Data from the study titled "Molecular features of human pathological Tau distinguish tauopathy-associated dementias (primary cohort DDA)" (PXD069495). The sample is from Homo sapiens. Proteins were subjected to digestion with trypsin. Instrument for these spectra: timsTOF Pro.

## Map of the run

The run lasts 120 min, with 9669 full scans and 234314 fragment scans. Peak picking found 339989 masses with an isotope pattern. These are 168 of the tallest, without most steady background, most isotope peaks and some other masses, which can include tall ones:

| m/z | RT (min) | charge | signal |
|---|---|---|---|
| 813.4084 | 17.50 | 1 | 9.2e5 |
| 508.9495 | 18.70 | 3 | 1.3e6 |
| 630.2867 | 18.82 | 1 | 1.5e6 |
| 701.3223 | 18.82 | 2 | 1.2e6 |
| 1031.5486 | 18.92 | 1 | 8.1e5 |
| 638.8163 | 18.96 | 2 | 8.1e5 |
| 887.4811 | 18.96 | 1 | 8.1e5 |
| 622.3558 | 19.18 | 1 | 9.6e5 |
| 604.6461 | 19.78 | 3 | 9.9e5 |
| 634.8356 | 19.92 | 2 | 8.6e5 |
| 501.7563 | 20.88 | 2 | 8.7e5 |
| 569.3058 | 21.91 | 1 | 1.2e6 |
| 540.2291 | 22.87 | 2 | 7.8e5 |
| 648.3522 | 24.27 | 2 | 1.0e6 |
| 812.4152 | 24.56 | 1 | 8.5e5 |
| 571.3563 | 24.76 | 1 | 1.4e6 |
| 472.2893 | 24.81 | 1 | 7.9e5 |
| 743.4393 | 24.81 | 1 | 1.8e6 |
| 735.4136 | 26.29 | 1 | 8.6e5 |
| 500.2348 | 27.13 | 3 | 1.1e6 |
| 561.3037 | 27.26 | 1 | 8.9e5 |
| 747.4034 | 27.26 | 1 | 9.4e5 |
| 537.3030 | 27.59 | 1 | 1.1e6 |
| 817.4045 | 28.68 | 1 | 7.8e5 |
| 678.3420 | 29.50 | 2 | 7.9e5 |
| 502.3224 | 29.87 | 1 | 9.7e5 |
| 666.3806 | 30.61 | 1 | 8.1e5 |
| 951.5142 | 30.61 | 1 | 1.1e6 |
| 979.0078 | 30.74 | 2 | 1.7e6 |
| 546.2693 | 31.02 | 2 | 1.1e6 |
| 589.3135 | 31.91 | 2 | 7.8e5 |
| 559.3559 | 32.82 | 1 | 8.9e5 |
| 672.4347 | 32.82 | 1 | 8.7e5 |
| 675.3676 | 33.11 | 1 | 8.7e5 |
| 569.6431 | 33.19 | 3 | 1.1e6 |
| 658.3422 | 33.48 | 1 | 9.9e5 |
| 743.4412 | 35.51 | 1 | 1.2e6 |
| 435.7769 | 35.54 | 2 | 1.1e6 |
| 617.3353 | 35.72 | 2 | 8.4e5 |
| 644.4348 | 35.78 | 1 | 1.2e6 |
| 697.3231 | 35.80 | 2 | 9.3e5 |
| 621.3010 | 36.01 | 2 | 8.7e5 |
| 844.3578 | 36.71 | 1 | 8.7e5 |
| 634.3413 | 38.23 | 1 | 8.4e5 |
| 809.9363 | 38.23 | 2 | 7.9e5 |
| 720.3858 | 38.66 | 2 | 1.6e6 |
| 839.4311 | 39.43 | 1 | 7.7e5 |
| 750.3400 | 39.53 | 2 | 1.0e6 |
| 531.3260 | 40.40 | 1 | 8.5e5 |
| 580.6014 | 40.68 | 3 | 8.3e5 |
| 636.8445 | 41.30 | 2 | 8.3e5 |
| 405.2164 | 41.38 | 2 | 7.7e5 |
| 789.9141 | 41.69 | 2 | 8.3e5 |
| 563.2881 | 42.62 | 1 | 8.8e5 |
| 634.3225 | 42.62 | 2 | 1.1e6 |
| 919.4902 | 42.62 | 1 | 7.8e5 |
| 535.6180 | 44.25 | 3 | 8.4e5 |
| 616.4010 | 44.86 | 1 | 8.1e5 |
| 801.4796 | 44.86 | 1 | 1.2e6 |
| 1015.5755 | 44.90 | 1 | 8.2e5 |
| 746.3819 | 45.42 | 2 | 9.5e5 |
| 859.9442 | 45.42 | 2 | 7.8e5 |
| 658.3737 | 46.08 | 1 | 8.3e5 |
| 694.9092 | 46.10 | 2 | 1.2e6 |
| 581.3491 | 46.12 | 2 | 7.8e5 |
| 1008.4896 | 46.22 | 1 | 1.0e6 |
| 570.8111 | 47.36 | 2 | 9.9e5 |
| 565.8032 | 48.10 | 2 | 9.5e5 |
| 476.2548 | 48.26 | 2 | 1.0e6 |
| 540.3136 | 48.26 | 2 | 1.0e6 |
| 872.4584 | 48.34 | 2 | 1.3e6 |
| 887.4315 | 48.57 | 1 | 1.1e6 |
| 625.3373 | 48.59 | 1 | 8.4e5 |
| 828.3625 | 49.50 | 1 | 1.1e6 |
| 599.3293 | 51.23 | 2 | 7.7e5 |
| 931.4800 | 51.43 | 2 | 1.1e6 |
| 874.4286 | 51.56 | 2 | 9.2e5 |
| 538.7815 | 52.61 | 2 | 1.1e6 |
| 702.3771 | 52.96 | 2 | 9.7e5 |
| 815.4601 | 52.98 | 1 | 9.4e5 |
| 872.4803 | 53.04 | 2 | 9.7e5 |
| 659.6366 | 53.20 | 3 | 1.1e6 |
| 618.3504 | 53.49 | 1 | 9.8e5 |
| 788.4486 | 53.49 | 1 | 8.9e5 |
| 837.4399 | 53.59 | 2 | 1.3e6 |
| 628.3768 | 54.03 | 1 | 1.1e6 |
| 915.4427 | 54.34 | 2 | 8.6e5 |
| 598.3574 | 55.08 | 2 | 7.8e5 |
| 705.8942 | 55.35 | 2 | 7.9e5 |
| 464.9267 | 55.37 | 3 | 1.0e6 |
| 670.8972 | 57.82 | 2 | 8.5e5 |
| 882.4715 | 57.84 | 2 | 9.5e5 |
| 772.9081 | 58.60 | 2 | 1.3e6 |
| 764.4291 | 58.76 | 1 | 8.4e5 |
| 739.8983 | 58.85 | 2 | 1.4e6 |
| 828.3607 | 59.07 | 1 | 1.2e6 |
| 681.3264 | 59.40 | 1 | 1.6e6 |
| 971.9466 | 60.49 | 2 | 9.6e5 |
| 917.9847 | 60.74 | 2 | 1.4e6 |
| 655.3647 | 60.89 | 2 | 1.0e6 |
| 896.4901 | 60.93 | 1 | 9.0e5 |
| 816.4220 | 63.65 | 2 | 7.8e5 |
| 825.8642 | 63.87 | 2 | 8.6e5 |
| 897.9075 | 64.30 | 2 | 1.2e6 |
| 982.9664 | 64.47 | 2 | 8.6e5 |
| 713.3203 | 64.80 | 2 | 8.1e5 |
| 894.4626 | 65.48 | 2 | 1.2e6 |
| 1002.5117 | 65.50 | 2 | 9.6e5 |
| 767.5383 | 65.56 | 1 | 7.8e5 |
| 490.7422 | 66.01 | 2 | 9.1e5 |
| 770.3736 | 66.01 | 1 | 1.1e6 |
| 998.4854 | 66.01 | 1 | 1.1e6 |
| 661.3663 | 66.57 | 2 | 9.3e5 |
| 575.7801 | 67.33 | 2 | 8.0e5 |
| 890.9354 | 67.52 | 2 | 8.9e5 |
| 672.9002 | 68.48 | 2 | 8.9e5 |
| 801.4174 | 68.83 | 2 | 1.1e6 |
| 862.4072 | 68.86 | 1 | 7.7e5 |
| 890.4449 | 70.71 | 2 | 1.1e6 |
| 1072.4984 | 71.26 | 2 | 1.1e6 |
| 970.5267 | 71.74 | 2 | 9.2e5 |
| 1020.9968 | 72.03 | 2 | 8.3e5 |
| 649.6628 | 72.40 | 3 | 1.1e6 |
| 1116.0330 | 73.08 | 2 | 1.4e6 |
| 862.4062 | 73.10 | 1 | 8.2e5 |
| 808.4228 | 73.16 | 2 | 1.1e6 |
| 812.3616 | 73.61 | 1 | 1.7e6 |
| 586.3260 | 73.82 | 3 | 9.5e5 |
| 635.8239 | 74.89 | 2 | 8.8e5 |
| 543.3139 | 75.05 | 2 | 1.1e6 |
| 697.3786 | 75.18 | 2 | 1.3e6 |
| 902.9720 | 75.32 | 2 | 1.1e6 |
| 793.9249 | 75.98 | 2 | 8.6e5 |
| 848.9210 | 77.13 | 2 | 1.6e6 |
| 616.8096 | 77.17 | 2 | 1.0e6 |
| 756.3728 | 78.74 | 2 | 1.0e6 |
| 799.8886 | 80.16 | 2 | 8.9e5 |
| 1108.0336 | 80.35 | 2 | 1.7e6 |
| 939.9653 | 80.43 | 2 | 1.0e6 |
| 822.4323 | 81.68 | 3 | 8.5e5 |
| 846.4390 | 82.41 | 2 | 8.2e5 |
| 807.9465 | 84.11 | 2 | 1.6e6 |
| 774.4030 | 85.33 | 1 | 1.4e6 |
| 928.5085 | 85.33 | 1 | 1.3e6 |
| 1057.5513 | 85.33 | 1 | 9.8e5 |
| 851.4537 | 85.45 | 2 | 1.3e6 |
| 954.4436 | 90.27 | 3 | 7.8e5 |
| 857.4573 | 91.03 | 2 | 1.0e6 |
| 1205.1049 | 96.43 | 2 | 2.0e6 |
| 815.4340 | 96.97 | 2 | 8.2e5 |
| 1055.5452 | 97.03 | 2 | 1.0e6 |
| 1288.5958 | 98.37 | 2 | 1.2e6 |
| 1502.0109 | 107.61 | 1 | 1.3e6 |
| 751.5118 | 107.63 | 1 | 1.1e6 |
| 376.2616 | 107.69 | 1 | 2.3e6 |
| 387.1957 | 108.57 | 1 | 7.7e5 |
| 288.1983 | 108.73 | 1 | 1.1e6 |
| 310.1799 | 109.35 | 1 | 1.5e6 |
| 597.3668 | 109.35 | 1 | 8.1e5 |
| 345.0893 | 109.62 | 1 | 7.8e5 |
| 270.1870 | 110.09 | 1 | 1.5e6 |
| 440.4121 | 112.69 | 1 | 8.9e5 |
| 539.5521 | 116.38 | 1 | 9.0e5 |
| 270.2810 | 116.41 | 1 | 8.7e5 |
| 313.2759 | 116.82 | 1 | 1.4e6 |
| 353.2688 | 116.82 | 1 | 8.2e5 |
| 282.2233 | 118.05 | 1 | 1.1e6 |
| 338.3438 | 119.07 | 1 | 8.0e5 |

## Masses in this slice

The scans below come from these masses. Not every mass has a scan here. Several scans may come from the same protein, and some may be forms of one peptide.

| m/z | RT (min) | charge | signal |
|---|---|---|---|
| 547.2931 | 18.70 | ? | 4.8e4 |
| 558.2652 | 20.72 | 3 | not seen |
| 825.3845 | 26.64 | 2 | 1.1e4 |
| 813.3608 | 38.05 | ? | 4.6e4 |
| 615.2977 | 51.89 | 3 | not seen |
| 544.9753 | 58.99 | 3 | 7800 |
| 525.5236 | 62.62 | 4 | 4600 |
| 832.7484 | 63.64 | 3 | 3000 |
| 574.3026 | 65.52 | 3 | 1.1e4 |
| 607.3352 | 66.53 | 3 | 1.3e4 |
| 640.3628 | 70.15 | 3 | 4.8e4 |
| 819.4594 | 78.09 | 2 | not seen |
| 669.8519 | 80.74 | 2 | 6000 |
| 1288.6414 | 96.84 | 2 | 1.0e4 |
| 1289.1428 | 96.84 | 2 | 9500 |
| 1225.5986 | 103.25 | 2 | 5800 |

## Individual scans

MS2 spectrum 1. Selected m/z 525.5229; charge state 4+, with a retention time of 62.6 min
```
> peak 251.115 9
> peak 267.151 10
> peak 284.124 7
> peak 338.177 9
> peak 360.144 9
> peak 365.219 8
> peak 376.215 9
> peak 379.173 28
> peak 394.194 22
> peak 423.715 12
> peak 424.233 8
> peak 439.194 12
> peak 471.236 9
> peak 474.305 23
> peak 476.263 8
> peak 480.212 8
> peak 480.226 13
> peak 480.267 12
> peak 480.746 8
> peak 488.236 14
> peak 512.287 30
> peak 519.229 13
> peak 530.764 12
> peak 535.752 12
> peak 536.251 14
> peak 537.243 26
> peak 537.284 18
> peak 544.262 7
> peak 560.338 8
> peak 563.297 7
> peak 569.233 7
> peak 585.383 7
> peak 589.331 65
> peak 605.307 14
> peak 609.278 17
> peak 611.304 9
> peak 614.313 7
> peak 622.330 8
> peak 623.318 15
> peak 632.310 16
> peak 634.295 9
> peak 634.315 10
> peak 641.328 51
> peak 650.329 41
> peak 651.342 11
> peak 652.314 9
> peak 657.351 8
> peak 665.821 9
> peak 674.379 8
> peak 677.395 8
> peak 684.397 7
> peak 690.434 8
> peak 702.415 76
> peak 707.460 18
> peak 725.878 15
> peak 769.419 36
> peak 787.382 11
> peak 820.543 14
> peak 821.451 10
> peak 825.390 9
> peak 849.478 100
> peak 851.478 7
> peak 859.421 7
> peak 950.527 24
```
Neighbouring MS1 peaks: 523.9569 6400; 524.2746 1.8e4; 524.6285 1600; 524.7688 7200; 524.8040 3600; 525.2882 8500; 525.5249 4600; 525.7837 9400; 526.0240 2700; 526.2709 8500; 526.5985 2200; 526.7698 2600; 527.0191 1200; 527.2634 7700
Suggested sequence: [Acetyl]-AHQTGIHATEELKEFFAK
Estimated probability: 99%
Source protein: Twinfilin-2 (TWF2, Q6IBS0)
Peak assignments:
- b2, 251.115
- y3, 365.219
- y6-H2O++, 376.215
- b3, 379.173
- b7++, 394.194
- int(HATE), 439.194
- b9-H2O++, 471.236
- b4, 480.226
- y4, 512.287
- b5-H2O, 519.229
- b10-H2O++, 535.752
- b10-NH3++, 536.251
- b5, 537.243
- b11++, 609.278
- a6, 622.330
- y5-H2O, 623.318
- b6-H2O, 632.310
- y5, 641.328
- b6, 650.329
- b12++, 665.821
- y6, 769.419
- b7, 787.382
- b15-NH3++, 859.421

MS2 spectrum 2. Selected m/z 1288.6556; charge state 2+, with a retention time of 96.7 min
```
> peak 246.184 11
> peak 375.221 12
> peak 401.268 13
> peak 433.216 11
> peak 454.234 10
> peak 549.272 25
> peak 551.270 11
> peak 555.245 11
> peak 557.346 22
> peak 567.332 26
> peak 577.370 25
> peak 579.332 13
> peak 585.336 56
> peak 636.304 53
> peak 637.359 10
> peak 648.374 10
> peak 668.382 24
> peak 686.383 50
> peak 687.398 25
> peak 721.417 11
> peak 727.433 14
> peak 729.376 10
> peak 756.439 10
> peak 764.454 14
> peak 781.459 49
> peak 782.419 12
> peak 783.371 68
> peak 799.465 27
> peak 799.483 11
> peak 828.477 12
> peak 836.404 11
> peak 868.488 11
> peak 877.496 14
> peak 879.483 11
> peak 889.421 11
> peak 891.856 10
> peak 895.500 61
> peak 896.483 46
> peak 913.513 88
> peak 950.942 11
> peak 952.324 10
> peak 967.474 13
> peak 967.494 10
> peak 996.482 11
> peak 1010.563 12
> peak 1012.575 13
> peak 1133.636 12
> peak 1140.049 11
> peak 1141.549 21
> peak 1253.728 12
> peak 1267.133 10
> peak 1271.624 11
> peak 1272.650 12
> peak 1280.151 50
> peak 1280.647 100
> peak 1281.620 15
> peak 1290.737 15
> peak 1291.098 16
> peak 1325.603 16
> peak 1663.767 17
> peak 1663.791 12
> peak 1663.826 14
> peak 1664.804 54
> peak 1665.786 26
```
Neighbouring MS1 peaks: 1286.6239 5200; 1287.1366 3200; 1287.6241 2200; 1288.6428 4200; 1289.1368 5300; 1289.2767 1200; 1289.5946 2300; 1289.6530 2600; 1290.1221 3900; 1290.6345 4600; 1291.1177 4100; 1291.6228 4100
Suggested sequence: ALLTWTLNPQIDNEALFSC[Propionamide]EVK
Estimated probability: 99%
Source protein: Immunoglobulin superfamily member 21 (IGSF21, Q96ID5)
Peak assignments:
- y2, 246.184
- y3, 375.221
- y4, 549.272
- a5, 557.346
- b5-H2O, 567.332
- b5, 585.336
- y5, 636.304
- b6-H2O, 668.382
- b6, 686.383
- b7-H2O, 781.459
- y6, 783.371
- b7, 799.465
- y15++, 889.421
- b8-H2O, 895.500
- b8-NH3, 896.483
- b8, 913.513
- y8, 967.494
- y17++, 996.482
- b9, 1010.563
- y19++, 1140.049
- parent-NH3++, 1280.151
- parent-NH3++ isotope, 1280.647
- y11, 1325.603
- y14, 1663.791
- b15-NH3, 1663.826

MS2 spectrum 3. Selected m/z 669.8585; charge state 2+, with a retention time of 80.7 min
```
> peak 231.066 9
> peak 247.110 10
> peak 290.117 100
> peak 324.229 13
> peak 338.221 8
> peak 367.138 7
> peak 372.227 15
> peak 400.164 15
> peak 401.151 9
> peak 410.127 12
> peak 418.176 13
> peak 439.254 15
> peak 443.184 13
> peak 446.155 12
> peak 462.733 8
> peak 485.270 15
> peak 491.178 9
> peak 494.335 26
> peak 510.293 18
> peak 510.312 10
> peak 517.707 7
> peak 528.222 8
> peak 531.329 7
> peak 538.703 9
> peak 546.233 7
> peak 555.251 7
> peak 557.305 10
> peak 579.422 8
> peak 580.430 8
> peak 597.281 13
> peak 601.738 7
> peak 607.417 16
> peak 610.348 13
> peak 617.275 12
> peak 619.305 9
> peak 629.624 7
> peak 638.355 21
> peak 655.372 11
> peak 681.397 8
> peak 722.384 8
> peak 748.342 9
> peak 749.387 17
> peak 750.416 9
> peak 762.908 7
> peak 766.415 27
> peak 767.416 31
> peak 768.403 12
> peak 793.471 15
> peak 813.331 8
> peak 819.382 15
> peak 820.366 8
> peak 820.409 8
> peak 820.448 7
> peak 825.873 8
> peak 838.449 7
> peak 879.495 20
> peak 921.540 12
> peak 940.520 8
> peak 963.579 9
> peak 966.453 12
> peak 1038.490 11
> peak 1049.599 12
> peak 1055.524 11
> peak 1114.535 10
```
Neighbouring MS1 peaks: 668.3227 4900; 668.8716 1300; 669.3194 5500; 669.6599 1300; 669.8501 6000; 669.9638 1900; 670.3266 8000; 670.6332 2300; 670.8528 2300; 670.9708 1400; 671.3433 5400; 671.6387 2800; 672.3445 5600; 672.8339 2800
Suggested sequence: AVLPLLDAQQPC[Propionamide]
Estimated probability: 99%
Source protein: Twinfilin-2 (TWF2, Q6IBS0)
Peak assignments:
- y2, 290.117
- int(LPL), 324.229
- y3-H2O, 400.164
- y3-NH3, 401.151
- y3, 418.176
- int(PLLD), 439.254
- b5, 494.335
- int(PLLDA), 510.293
- y4-H2O, 528.222
- y4, 546.233
- a6, 579.422
- b6, 607.417
- y5, 617.275
- int(PLLDAQ), 638.355
- b9, 921.540
- y9-NH3, 1038.490
- b10, 1049.599
- y9, 1055.524

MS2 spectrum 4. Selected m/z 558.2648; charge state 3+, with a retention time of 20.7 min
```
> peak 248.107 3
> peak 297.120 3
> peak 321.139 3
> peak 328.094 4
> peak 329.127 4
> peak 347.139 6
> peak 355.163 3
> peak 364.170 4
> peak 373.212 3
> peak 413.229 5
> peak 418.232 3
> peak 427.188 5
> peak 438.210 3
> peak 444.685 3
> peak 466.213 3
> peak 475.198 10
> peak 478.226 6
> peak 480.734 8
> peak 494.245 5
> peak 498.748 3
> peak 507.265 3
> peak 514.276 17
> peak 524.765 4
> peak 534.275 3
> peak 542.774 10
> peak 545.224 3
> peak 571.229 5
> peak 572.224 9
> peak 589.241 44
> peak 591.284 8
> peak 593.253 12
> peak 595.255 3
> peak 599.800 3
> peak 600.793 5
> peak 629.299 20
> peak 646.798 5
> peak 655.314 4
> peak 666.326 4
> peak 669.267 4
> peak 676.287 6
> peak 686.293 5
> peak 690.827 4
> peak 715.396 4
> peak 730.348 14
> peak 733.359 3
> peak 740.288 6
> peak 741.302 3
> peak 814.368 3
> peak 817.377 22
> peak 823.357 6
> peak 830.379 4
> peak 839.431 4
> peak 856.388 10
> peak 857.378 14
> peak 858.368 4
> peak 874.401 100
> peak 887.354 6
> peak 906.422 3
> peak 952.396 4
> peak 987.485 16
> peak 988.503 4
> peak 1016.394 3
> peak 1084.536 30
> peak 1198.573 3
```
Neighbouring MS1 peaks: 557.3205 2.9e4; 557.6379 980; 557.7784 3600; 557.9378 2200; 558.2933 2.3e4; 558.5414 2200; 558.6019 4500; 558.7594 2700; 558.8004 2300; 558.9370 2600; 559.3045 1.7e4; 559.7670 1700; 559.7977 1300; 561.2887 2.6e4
Suggested sequence: C[Propionamide]TAQNPLGSTDTHTR
Estimated probability: 99%
Source protein: Immunoglobulin superfamily member 21 (IGSF21, Q96ID5)
Peak assignments:
- a2, 248.107
- b3-H2O, 329.127
- b3, 347.139
- y3, 413.229
- b4, 475.198
- y9++, 494.245
- y4, 514.276
- y10++, 542.774
- b5-H2O, 571.229
- b5-NH3, 572.224
- b5, 589.241
- y11-NH3++, 591.284
- y11++, 599.800
- y5, 629.299
- y12-NH3++, 655.314
- b6-NH3, 669.267
- b6, 686.293
- y13-NH3++, 690.827
- y6, 730.348
- y7, 817.377
- b8, 856.388
- y8-NH3, 857.378
- y8, 874.401
- y9, 987.485
- y10, 1084.536
- y11, 1198.573

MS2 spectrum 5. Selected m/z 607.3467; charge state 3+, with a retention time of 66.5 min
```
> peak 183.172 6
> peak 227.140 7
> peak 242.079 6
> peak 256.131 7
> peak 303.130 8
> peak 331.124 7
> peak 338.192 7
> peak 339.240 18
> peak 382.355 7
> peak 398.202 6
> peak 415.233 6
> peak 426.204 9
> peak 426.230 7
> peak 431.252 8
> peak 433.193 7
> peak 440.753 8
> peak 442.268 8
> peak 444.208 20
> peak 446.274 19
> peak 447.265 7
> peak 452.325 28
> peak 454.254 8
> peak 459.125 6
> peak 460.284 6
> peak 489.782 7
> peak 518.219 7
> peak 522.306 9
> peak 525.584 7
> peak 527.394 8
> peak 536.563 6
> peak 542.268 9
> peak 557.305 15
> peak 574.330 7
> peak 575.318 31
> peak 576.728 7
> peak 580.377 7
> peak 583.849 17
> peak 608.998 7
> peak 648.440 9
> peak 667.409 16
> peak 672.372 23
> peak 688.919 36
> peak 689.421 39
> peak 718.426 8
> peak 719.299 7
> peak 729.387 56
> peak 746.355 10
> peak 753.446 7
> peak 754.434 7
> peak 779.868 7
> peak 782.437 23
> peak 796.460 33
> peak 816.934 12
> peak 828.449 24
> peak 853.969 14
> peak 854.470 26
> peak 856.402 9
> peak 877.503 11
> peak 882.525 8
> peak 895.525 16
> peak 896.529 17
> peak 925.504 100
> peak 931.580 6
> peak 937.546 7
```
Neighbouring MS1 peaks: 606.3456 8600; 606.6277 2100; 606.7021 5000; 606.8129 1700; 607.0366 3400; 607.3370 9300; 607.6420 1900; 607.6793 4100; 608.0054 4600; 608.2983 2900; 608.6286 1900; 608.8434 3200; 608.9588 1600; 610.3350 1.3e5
Suggested sequence: LDSGAPIKIPVGPETLGR
Estimated probability: 99%
Source protein: ATP synthase F(1) complex subunit beta, mitochondrial (ATP5F1B, P06576)
Peak assignments:
- int(DSGA), 331.124
- int(PIK), 339.240
- b5-H2O, 426.204
- b5, 444.208
- y4, 446.274
- int(PIKI), 452.325
- y9-H2O++, 454.254
- y5-H2O, 557.305
- y5, 575.318
- y11++, 583.849
- int(PIKIPV), 648.440
- y6, 672.372
- y13++, 688.919
- y13++ isotope, 689.421
- y7, 729.387
- b8, 782.437
- y16++, 796.460
- y8, 828.449
- y17++, 853.969
- y17++ isotope, 854.470
- b9-H2O, 877.503
- b9, 895.525
- b9 isotope, 896.529
- y9, 925.504

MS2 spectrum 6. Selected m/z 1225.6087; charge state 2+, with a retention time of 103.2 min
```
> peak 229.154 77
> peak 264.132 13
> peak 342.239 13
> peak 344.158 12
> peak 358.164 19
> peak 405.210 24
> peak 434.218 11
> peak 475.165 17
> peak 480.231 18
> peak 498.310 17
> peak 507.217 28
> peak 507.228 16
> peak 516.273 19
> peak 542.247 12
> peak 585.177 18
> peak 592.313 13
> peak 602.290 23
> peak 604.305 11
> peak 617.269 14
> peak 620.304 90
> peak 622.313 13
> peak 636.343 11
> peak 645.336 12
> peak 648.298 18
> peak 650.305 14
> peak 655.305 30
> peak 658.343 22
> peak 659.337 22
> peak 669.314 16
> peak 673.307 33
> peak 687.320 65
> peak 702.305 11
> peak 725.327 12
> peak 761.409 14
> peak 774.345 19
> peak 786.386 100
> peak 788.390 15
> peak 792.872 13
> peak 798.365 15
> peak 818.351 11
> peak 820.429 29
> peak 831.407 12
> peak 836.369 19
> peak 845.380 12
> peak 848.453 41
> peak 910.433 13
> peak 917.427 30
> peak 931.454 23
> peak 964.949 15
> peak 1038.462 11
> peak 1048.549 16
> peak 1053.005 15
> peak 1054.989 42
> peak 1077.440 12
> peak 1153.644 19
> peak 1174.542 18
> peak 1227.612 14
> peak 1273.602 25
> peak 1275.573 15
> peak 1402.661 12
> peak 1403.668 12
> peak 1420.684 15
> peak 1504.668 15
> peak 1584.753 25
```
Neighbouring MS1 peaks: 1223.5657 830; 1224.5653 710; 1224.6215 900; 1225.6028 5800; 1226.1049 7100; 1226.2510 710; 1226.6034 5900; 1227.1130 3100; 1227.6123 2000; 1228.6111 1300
Suggested sequence: KMEFLHEQMVHFLQSMDTAK
Estimated probability: 55%
Alternative assignments: PREHHGRGGM[Oxidation]LSASAETLPAGFR - 15%
More than one peptide fits the precursor and some of the fragments.
Source protein: Cardiomyopathy-associated protein 5 (CMYA5, Q8N3K9), if the peptide is right
Peak assignments (first sequence):
- y4, 434.218
- b6, 786.386
- b9, 1174.542
- b10, 1273.602

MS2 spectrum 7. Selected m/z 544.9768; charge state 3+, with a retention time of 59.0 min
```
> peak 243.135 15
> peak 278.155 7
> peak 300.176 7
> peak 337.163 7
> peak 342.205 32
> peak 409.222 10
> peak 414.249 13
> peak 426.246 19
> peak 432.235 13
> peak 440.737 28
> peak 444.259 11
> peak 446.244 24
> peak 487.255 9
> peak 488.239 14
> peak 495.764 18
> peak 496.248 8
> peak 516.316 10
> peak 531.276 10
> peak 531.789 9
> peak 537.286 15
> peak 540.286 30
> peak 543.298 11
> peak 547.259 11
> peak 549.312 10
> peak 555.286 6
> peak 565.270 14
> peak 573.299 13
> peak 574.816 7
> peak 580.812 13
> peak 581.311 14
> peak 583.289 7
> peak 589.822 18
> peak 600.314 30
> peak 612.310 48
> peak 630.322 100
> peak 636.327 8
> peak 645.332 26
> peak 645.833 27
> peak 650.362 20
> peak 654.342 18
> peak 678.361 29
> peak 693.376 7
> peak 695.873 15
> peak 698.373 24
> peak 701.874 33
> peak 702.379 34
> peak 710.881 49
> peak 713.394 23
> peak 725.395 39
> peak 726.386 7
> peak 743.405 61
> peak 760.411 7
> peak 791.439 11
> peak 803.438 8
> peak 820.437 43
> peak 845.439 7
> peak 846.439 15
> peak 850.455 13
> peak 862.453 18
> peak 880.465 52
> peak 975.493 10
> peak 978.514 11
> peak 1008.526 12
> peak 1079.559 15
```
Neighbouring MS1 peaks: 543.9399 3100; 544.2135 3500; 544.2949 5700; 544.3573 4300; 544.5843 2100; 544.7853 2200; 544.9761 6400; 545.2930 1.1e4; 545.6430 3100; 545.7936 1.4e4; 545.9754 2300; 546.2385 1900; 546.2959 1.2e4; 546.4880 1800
Suggested sequence: LVLEVAQHLGEST[Dehydrated]VR
Estimated probability: 50%
Alternative assignments: LVLEVAQHLGES[Dehydrated]TVR - 35%
The peaks do not settle the modification site.
Source protein: ATP synthase F(1) complex subunit beta, mitochondrial (ATP5F1B, P06576)
Peak assignments (first sequence):
- int(LE), 243.135
- int(AQH), 337.163
- int(VLE), 342.205
- y4-H2O, 426.246
- y8++, 440.737
- y4, 444.259
- y9-H2O++, 495.764
- y9-NH3++, 496.248
- y10-H2O++, 531.276
- y10++, 540.286
- y5-H2O, 555.286
- y5, 573.299
- y11-H2O++, 580.812
- y11-NH3++, 581.311
- y11++, 589.822
- y6-H2O, 612.310
- y6, 630.322
- y12-H2O++, 645.332
- y12-NH3++, 645.833
- y12++, 654.342
- y13-H2O++, 701.874
- y13-NH3++, 702.379
- y13++, 710.881
- y7-H2O, 725.395
- y7-NH3, 726.386
- y7, 743.405
- y14++, 760.411
- y8-H2O, 862.453
- y8, 880.465
- y9, 1008.526
- y10, 1079.559

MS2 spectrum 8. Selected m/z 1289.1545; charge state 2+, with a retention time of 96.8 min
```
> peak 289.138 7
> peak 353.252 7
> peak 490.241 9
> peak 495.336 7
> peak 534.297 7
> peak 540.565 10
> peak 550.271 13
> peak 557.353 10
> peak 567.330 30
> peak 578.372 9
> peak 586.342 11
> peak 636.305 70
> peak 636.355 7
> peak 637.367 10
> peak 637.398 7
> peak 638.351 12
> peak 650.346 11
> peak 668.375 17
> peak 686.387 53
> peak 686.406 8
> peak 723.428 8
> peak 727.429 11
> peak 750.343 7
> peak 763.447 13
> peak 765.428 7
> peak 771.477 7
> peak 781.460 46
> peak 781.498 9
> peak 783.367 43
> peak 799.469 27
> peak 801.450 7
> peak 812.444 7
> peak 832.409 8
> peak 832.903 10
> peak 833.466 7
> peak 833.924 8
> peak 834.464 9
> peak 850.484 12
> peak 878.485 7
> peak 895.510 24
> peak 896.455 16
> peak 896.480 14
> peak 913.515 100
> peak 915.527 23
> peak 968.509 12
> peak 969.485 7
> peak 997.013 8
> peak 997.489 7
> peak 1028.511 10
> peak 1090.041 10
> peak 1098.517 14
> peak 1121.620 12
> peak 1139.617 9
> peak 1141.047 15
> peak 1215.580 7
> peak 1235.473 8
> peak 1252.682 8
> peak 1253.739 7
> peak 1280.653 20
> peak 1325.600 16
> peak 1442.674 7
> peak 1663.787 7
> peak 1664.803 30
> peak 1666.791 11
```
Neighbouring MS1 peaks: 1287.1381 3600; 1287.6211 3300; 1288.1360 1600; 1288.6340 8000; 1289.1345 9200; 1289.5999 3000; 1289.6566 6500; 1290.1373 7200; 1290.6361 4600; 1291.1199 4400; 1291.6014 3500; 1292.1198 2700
Relative to scan 2, the neutral mass is about 1.00 Da heavier. Recurring here: that scan's b6, b7, b8, y5, y6 and y11. Moved by the same mass: that scan's y14 to 1664.803.
Suggested sequence: ALLTWTLNPQ[Deamidated]IDNEALFSC[Propionamide]EVK
Estimated probability: 70%
Alternative assignments: ALLTWTLNPQIDNEALFSC[Propionamide]EVK as its M+1 isotope - 10%
Either deamidation, or the instrument picked a heavier isotope.
Source protein: Immunoglobulin superfamily member 21 (IGSF21, Q96ID5)
Peak assignments (first sequence):
- b5-H2O, 567.330
- y5, 636.305
- b6-H2O, 668.375
- b6, 686.387
- a7, 771.477
- b7-H2O, 781.460
- y6, 783.367
- b7, 799.469
- y14++, 832.903
- b8-H2O, 895.510
- y7, 896.455
- b8-NH3, 896.480
- b8, 913.515
- y18++, 1090.041
- b10-H2O, 1121.620
- b10, 1139.617
- b11, 1252.682
- parent-NH3++, 1280.653
- y11, 1325.600
- y14, 1664.803

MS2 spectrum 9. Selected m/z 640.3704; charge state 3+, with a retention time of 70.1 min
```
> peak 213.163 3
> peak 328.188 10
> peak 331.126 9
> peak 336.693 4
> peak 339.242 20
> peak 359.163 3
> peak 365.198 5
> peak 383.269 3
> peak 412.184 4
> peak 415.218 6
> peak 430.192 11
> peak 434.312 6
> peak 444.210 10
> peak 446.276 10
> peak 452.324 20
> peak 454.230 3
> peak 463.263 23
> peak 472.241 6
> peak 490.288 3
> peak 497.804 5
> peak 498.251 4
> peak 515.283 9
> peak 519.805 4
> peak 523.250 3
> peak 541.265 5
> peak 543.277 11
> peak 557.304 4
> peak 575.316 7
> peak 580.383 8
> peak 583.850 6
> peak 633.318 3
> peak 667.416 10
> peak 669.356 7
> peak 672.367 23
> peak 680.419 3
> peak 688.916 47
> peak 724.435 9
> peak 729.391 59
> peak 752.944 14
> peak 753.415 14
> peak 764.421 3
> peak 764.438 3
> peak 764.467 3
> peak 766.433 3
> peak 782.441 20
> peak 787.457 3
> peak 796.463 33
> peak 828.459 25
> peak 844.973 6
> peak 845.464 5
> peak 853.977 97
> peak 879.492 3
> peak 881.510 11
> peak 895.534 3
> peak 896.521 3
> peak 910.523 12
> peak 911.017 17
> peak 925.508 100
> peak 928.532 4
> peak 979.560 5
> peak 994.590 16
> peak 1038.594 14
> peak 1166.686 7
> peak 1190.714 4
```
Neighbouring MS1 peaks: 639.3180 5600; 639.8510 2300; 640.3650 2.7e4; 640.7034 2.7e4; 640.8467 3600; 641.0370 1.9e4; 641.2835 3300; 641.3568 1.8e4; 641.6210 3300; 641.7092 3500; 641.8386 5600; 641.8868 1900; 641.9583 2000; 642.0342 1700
Relative to scan 5, the neutral mass is about 99.07 Da heavier. Shared peaks include that scan's y6, y7, y8, y9, y11++, y13++, y16++ and y17++. Shifted by that mass: scan 5's b5 to 543.277 (b6 here), b8 to 881.510 (b9 here), b9 to 994.590 (b10 here).
Suggested sequence: VLDSGAPIKIPVGPETLGR
Estimated probability: 99%
Source protein: ATP synthase F(1) complex subunit beta, mitochondrial (ATP5F1B, P06576)
Peak assignments:
- b2, 213.163
- b3, 328.188
- int(DSGA), 331.126
- y6++, 336.693
- int(PIK), 339.242
- y7++, 365.198
- b4, 415.218
- y4, 446.276
- int(PIKI), 452.324
- b5-H2O, 454.230
- y9++, 463.263
- b5, 472.241
- b10++, 497.804
- a6, 515.283
- y10++, 519.805
- b6, 543.277
- y5-H2O, 557.304
- y5, 575.316
- y11++, 583.850
- y6, 672.367
- y13++, 688.916
- y14++, 724.435
- y7, 729.391
- y15++, 752.944
- b8, 753.415
- y16-H2O++, 787.457
- y16++, 796.463
- y8, 828.459
- y17-H2O++, 844.973
- y17-NH3++, 845.464
- y17++, 853.977
- b9, 881.510
- y18++, 910.523
- y18++ isotope, 911.017
- y9, 925.508
- b10, 994.590
- y10, 1038.594
- y11, 1166.686
- b12, 1190.714

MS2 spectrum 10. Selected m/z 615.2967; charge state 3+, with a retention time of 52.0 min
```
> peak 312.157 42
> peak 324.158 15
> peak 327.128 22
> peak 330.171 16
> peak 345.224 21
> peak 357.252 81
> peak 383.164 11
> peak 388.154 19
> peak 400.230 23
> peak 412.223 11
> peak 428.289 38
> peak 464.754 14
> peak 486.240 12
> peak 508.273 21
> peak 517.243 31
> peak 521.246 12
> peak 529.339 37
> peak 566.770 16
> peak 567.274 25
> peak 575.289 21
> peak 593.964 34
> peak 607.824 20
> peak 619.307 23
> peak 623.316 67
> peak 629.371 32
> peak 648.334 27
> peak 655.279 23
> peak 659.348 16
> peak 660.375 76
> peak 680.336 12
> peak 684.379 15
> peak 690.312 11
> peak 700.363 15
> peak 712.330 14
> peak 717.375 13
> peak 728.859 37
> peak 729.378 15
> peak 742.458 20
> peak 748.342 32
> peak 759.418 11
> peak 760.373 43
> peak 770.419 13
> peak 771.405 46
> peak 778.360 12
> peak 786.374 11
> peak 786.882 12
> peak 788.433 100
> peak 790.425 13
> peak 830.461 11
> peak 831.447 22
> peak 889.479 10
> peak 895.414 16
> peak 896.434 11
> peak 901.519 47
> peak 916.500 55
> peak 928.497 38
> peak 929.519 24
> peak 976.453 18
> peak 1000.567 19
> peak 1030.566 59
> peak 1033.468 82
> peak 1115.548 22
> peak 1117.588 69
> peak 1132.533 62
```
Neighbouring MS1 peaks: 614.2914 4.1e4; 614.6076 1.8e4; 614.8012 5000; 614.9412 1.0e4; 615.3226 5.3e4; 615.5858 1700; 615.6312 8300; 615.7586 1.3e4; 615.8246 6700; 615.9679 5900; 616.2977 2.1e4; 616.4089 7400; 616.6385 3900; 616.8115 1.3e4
Suggested sequence: [Formyl]-IMDPNIVGSEHYDVAR
Estimated probability: 85%
Source protein: ATP synthase F(1) complex subunit beta, mitochondrial (ATP5F1B, P06576)
Peak assignments:
- y5++, 312.157
- int(DPN), 327.128
- y3, 345.224
- b3, 388.154
- y13+++, 486.240
- y9++, 517.243
- y10++, 566.770
- y5, 623.316
- y12++, 680.336
- b6, 712.330
- y13++, 728.859
- y6, 760.373
- y14++, 786.374
- y14++ isotope, 786.882
- y8, 976.453
- y9, 1033.468
- y10, 1132.533

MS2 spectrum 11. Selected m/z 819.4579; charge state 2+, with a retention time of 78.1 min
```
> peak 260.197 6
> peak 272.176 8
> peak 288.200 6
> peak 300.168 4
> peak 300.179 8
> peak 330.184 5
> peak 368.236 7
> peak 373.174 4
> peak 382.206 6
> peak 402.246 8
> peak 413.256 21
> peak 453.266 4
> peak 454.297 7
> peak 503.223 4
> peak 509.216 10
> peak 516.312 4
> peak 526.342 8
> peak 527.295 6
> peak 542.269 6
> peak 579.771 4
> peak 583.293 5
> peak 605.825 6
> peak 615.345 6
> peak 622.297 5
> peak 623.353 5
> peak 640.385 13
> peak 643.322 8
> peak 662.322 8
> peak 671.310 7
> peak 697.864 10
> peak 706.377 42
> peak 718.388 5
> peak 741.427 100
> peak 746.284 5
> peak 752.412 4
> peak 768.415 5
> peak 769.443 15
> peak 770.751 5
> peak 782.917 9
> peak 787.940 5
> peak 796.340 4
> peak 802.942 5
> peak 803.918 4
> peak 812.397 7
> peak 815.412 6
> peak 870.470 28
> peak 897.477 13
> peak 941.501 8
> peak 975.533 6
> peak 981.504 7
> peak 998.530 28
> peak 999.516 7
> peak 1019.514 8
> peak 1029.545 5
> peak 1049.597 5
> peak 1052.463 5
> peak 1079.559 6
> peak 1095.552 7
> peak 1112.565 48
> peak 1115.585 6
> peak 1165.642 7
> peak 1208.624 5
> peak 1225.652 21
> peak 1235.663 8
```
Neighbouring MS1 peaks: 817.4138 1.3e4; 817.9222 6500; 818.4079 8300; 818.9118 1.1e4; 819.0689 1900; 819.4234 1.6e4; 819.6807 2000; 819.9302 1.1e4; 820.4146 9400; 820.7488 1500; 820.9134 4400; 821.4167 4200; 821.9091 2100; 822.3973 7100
Suggested sequence: ILWLNQEPEIQVR
Estimated probability: 99%
Source protein: Constitutive coactivator of peroxisome proliferator-activated receptor gamma (FAM120B, Q96EK7)
Peak assignments:
- y3, 402.246
- b3, 413.256
- b4, 526.342
- int(LWLN), 527.295
- b5-NH3, 623.353
- b5, 640.385
- y11-NH3++, 697.864
- y11++, 706.377
- y6, 741.427
- y7, 870.470
- b7, 897.477
- y8-NH3, 981.504
- y8, 998.530
- y9-NH3, 1095.552
- y9, 1112.565
- y10-NH3, 1208.624
- y10, 1225.652

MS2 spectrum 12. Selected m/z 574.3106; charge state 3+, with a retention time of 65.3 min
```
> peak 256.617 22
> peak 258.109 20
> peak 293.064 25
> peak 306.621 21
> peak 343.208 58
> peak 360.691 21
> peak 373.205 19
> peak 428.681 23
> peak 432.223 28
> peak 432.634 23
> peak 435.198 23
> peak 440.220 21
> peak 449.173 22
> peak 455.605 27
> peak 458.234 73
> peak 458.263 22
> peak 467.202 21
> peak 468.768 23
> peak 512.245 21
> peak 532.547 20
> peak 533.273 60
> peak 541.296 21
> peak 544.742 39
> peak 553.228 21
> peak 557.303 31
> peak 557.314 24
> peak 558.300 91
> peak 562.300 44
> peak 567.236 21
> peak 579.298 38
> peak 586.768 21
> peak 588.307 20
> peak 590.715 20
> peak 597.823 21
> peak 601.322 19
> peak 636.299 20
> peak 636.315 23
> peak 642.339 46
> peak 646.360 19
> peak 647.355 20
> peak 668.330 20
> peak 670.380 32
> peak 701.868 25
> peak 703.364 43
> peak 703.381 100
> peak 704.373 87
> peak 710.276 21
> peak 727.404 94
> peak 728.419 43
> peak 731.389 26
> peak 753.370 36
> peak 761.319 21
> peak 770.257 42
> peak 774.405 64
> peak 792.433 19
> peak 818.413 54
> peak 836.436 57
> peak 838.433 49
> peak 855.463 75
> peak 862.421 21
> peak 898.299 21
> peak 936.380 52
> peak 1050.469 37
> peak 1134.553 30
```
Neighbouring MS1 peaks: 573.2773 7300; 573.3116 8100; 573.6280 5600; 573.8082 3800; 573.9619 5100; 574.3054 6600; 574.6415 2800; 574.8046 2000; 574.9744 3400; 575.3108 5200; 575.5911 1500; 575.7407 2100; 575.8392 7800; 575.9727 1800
Suggested sequence: C[Propionamide]SIHLQLQGLVDPAR
Estimated probability: 99%
Source protein: Valine--tRNA ligase (VARS1, P26640)
Peak assignments:
- b4++, 256.617
- y3, 343.208
- y4-H2O, 440.220
- y4, 458.234
- y5, 557.303
- y6, 670.380
- y7, 727.404
- b6, 753.370
- y8-NH3, 838.433
- y8, 855.463

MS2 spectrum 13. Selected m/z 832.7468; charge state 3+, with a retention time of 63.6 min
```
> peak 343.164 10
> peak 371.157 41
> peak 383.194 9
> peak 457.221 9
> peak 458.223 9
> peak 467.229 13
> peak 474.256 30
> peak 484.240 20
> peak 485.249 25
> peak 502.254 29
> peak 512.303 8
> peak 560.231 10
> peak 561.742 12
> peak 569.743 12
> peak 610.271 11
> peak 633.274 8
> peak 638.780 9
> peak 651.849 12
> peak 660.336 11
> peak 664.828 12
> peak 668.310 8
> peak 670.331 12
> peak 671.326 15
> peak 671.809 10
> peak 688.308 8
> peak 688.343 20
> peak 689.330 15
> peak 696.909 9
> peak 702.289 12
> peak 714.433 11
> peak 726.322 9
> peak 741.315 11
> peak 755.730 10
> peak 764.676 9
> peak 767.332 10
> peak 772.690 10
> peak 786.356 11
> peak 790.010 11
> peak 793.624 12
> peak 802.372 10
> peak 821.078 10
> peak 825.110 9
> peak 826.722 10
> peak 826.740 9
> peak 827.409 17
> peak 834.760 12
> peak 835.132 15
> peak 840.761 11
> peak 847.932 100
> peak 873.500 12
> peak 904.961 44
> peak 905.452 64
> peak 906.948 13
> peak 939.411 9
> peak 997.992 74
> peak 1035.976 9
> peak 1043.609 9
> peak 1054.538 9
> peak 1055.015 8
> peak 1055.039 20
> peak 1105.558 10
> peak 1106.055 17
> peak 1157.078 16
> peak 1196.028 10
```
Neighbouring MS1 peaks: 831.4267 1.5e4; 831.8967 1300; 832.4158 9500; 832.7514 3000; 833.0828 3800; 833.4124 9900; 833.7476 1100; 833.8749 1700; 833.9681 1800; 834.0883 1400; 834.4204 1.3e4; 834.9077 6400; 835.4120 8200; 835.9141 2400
Suggested sequence: GETTLWNPGC[Propionamide]DHAGIATQVVVEK
Estimated probability: 90%
Source protein: Valine--tRNA ligase (VARS1, P26640)
Peak assignments:
- b4-H2O, 371.157
- a5, 474.256
- b5-H2O, 484.240
- b5, 502.254
- a6, 660.336
- b6-H2O, 670.331
- b6, 688.343
- b7, 802.372
- parent-H2O+++, 826.740
- y16++, 847.932
- y8, 873.500
- y17++, 904.961
- b9-NH3, 939.411
- y18++, 997.992
- y10, 1043.609
- y19++, 1054.538
- y19++ isotope, 1055.039

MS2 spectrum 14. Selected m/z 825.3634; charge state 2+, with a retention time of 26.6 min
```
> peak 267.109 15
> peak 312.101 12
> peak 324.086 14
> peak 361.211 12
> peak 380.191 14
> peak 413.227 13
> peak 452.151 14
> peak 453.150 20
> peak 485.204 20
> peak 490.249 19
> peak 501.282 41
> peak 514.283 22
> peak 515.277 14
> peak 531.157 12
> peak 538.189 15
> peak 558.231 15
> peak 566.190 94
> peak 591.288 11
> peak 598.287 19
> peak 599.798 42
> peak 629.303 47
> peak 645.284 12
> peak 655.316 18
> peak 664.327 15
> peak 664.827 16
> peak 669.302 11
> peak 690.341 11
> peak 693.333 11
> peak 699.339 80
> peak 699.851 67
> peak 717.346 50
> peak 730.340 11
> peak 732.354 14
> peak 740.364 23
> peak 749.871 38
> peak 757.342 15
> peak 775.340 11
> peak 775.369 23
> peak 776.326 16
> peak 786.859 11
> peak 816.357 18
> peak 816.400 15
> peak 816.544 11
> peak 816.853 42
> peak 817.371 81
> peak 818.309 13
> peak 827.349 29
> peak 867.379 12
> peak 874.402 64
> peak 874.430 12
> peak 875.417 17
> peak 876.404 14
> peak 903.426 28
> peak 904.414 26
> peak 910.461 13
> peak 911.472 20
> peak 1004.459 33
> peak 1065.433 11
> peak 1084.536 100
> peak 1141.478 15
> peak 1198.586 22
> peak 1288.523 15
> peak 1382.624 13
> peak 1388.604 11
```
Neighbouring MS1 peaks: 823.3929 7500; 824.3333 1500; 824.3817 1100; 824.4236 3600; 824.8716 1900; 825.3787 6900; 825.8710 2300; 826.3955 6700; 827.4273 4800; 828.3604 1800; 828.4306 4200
Against scan 4, the neutral mass is about 23.06 Da lighter. Recurring here: that scan's y4, y5, y6, y7, y8, y10, y11 and y11++. Shifted by that mass: scan 4's b3 to 324.086, b5 to 566.190.
Suggested sequence: C[Trioxidation]TAQNPLGSTDTHTR
Estimated probability: 90%
Source protein: Immunoglobulin superfamily member 21 (IGSF21, Q96ID5)
Peak assignments:
- b3, 324.086
- y3, 413.227
- b4, 452.151
- y4, 514.283
- b5, 566.190
- y11-NH3++, 591.288
- y11++, 599.798
- y5, 629.303
- y12-NH3++, 655.316
- y13-H2O++, 690.341
- y13++, 699.339
- y6, 730.340
- y14++, 749.871
- b7, 776.326
- parent-H2O++, 816.357
- parent-NH3++, 816.853
- y7, 817.371
- y8, 874.402
- y10, 1084.536
- y11, 1198.586

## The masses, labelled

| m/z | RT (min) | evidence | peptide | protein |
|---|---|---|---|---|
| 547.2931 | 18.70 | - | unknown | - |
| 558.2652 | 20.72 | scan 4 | C[Propionamide]TAQNPLGSTDTHTR | IGSF21 |
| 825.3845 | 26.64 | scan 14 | C[Trioxidation]TAQNPLGSTDTHTR | IGSF21 |
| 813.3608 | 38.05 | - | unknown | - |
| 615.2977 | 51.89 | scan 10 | [Formyl]-IMDPNIVGSEHYDVAR | ATP5F1B |
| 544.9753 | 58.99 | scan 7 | LVLEVAQHLGEST[Dehydrated]VR (site uncertain) | ATP5F1B |
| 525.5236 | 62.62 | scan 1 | [Acetyl]-AHQTGIHATEELKEFFAK | TWF2 |
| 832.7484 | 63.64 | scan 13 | GETTLWNPGC[Propionamide]DHAGIATQVVVEK | VARS1 |
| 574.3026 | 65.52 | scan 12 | C[Propionamide]SIHLQLQGLVDPAR | VARS1 |
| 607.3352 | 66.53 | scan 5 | LDSGAPIKIPVGPETLGR | ATP5F1B |
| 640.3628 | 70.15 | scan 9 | VLDSGAPIKIPVGPETLGR | ATP5F1B |
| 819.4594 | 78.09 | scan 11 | ILWLNQEPEIQVR | FAM120B |
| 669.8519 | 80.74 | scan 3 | AVLPLLDAQQPC[Propionamide] | TWF2 |
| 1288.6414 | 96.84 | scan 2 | ALLTWTLNPQIDNEALFSC[Propionamide]EVK | IGSF21 |
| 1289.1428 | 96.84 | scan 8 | ALLTWTLNPQ[Deamidated]IDNEALFSC[Propionamide]EVK (uncertain) | IGSF21 |
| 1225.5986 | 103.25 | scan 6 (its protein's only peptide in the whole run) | KMEFLHEQMVHFLQSMDTAK (uncertain) | CMYA5, if the peptide is right (rests on one peptide) |

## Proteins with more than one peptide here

- Scans 1 and 3: 2 peptides of Twinfilin-2 (TWF2, Q6IBS0). These scans cover residues 2-19 and 56-67 of its 349 residues.
- Scans 2, 4, 8 and 14: 2 peptides of Immunoglobulin superfamily member 21 (IGSF21, Q96ID5). These scans cover residues 303-324 and 413-427 of its 467 residues.
- Scans 5, 7, 9 and 10: 4 peptides of ATP synthase F(1) complex subunit beta, mitochondrial (ATP5F1B, P06576). These scans cover residues 95-109, 125-143 and 407-422 of its 529 residues.
- Scans 12 and 13: 2 peptides of Valine--tRNA ligase (VARS1, P26640). These scans cover residues 372-394 and 1185-1199 of its 1264 residues.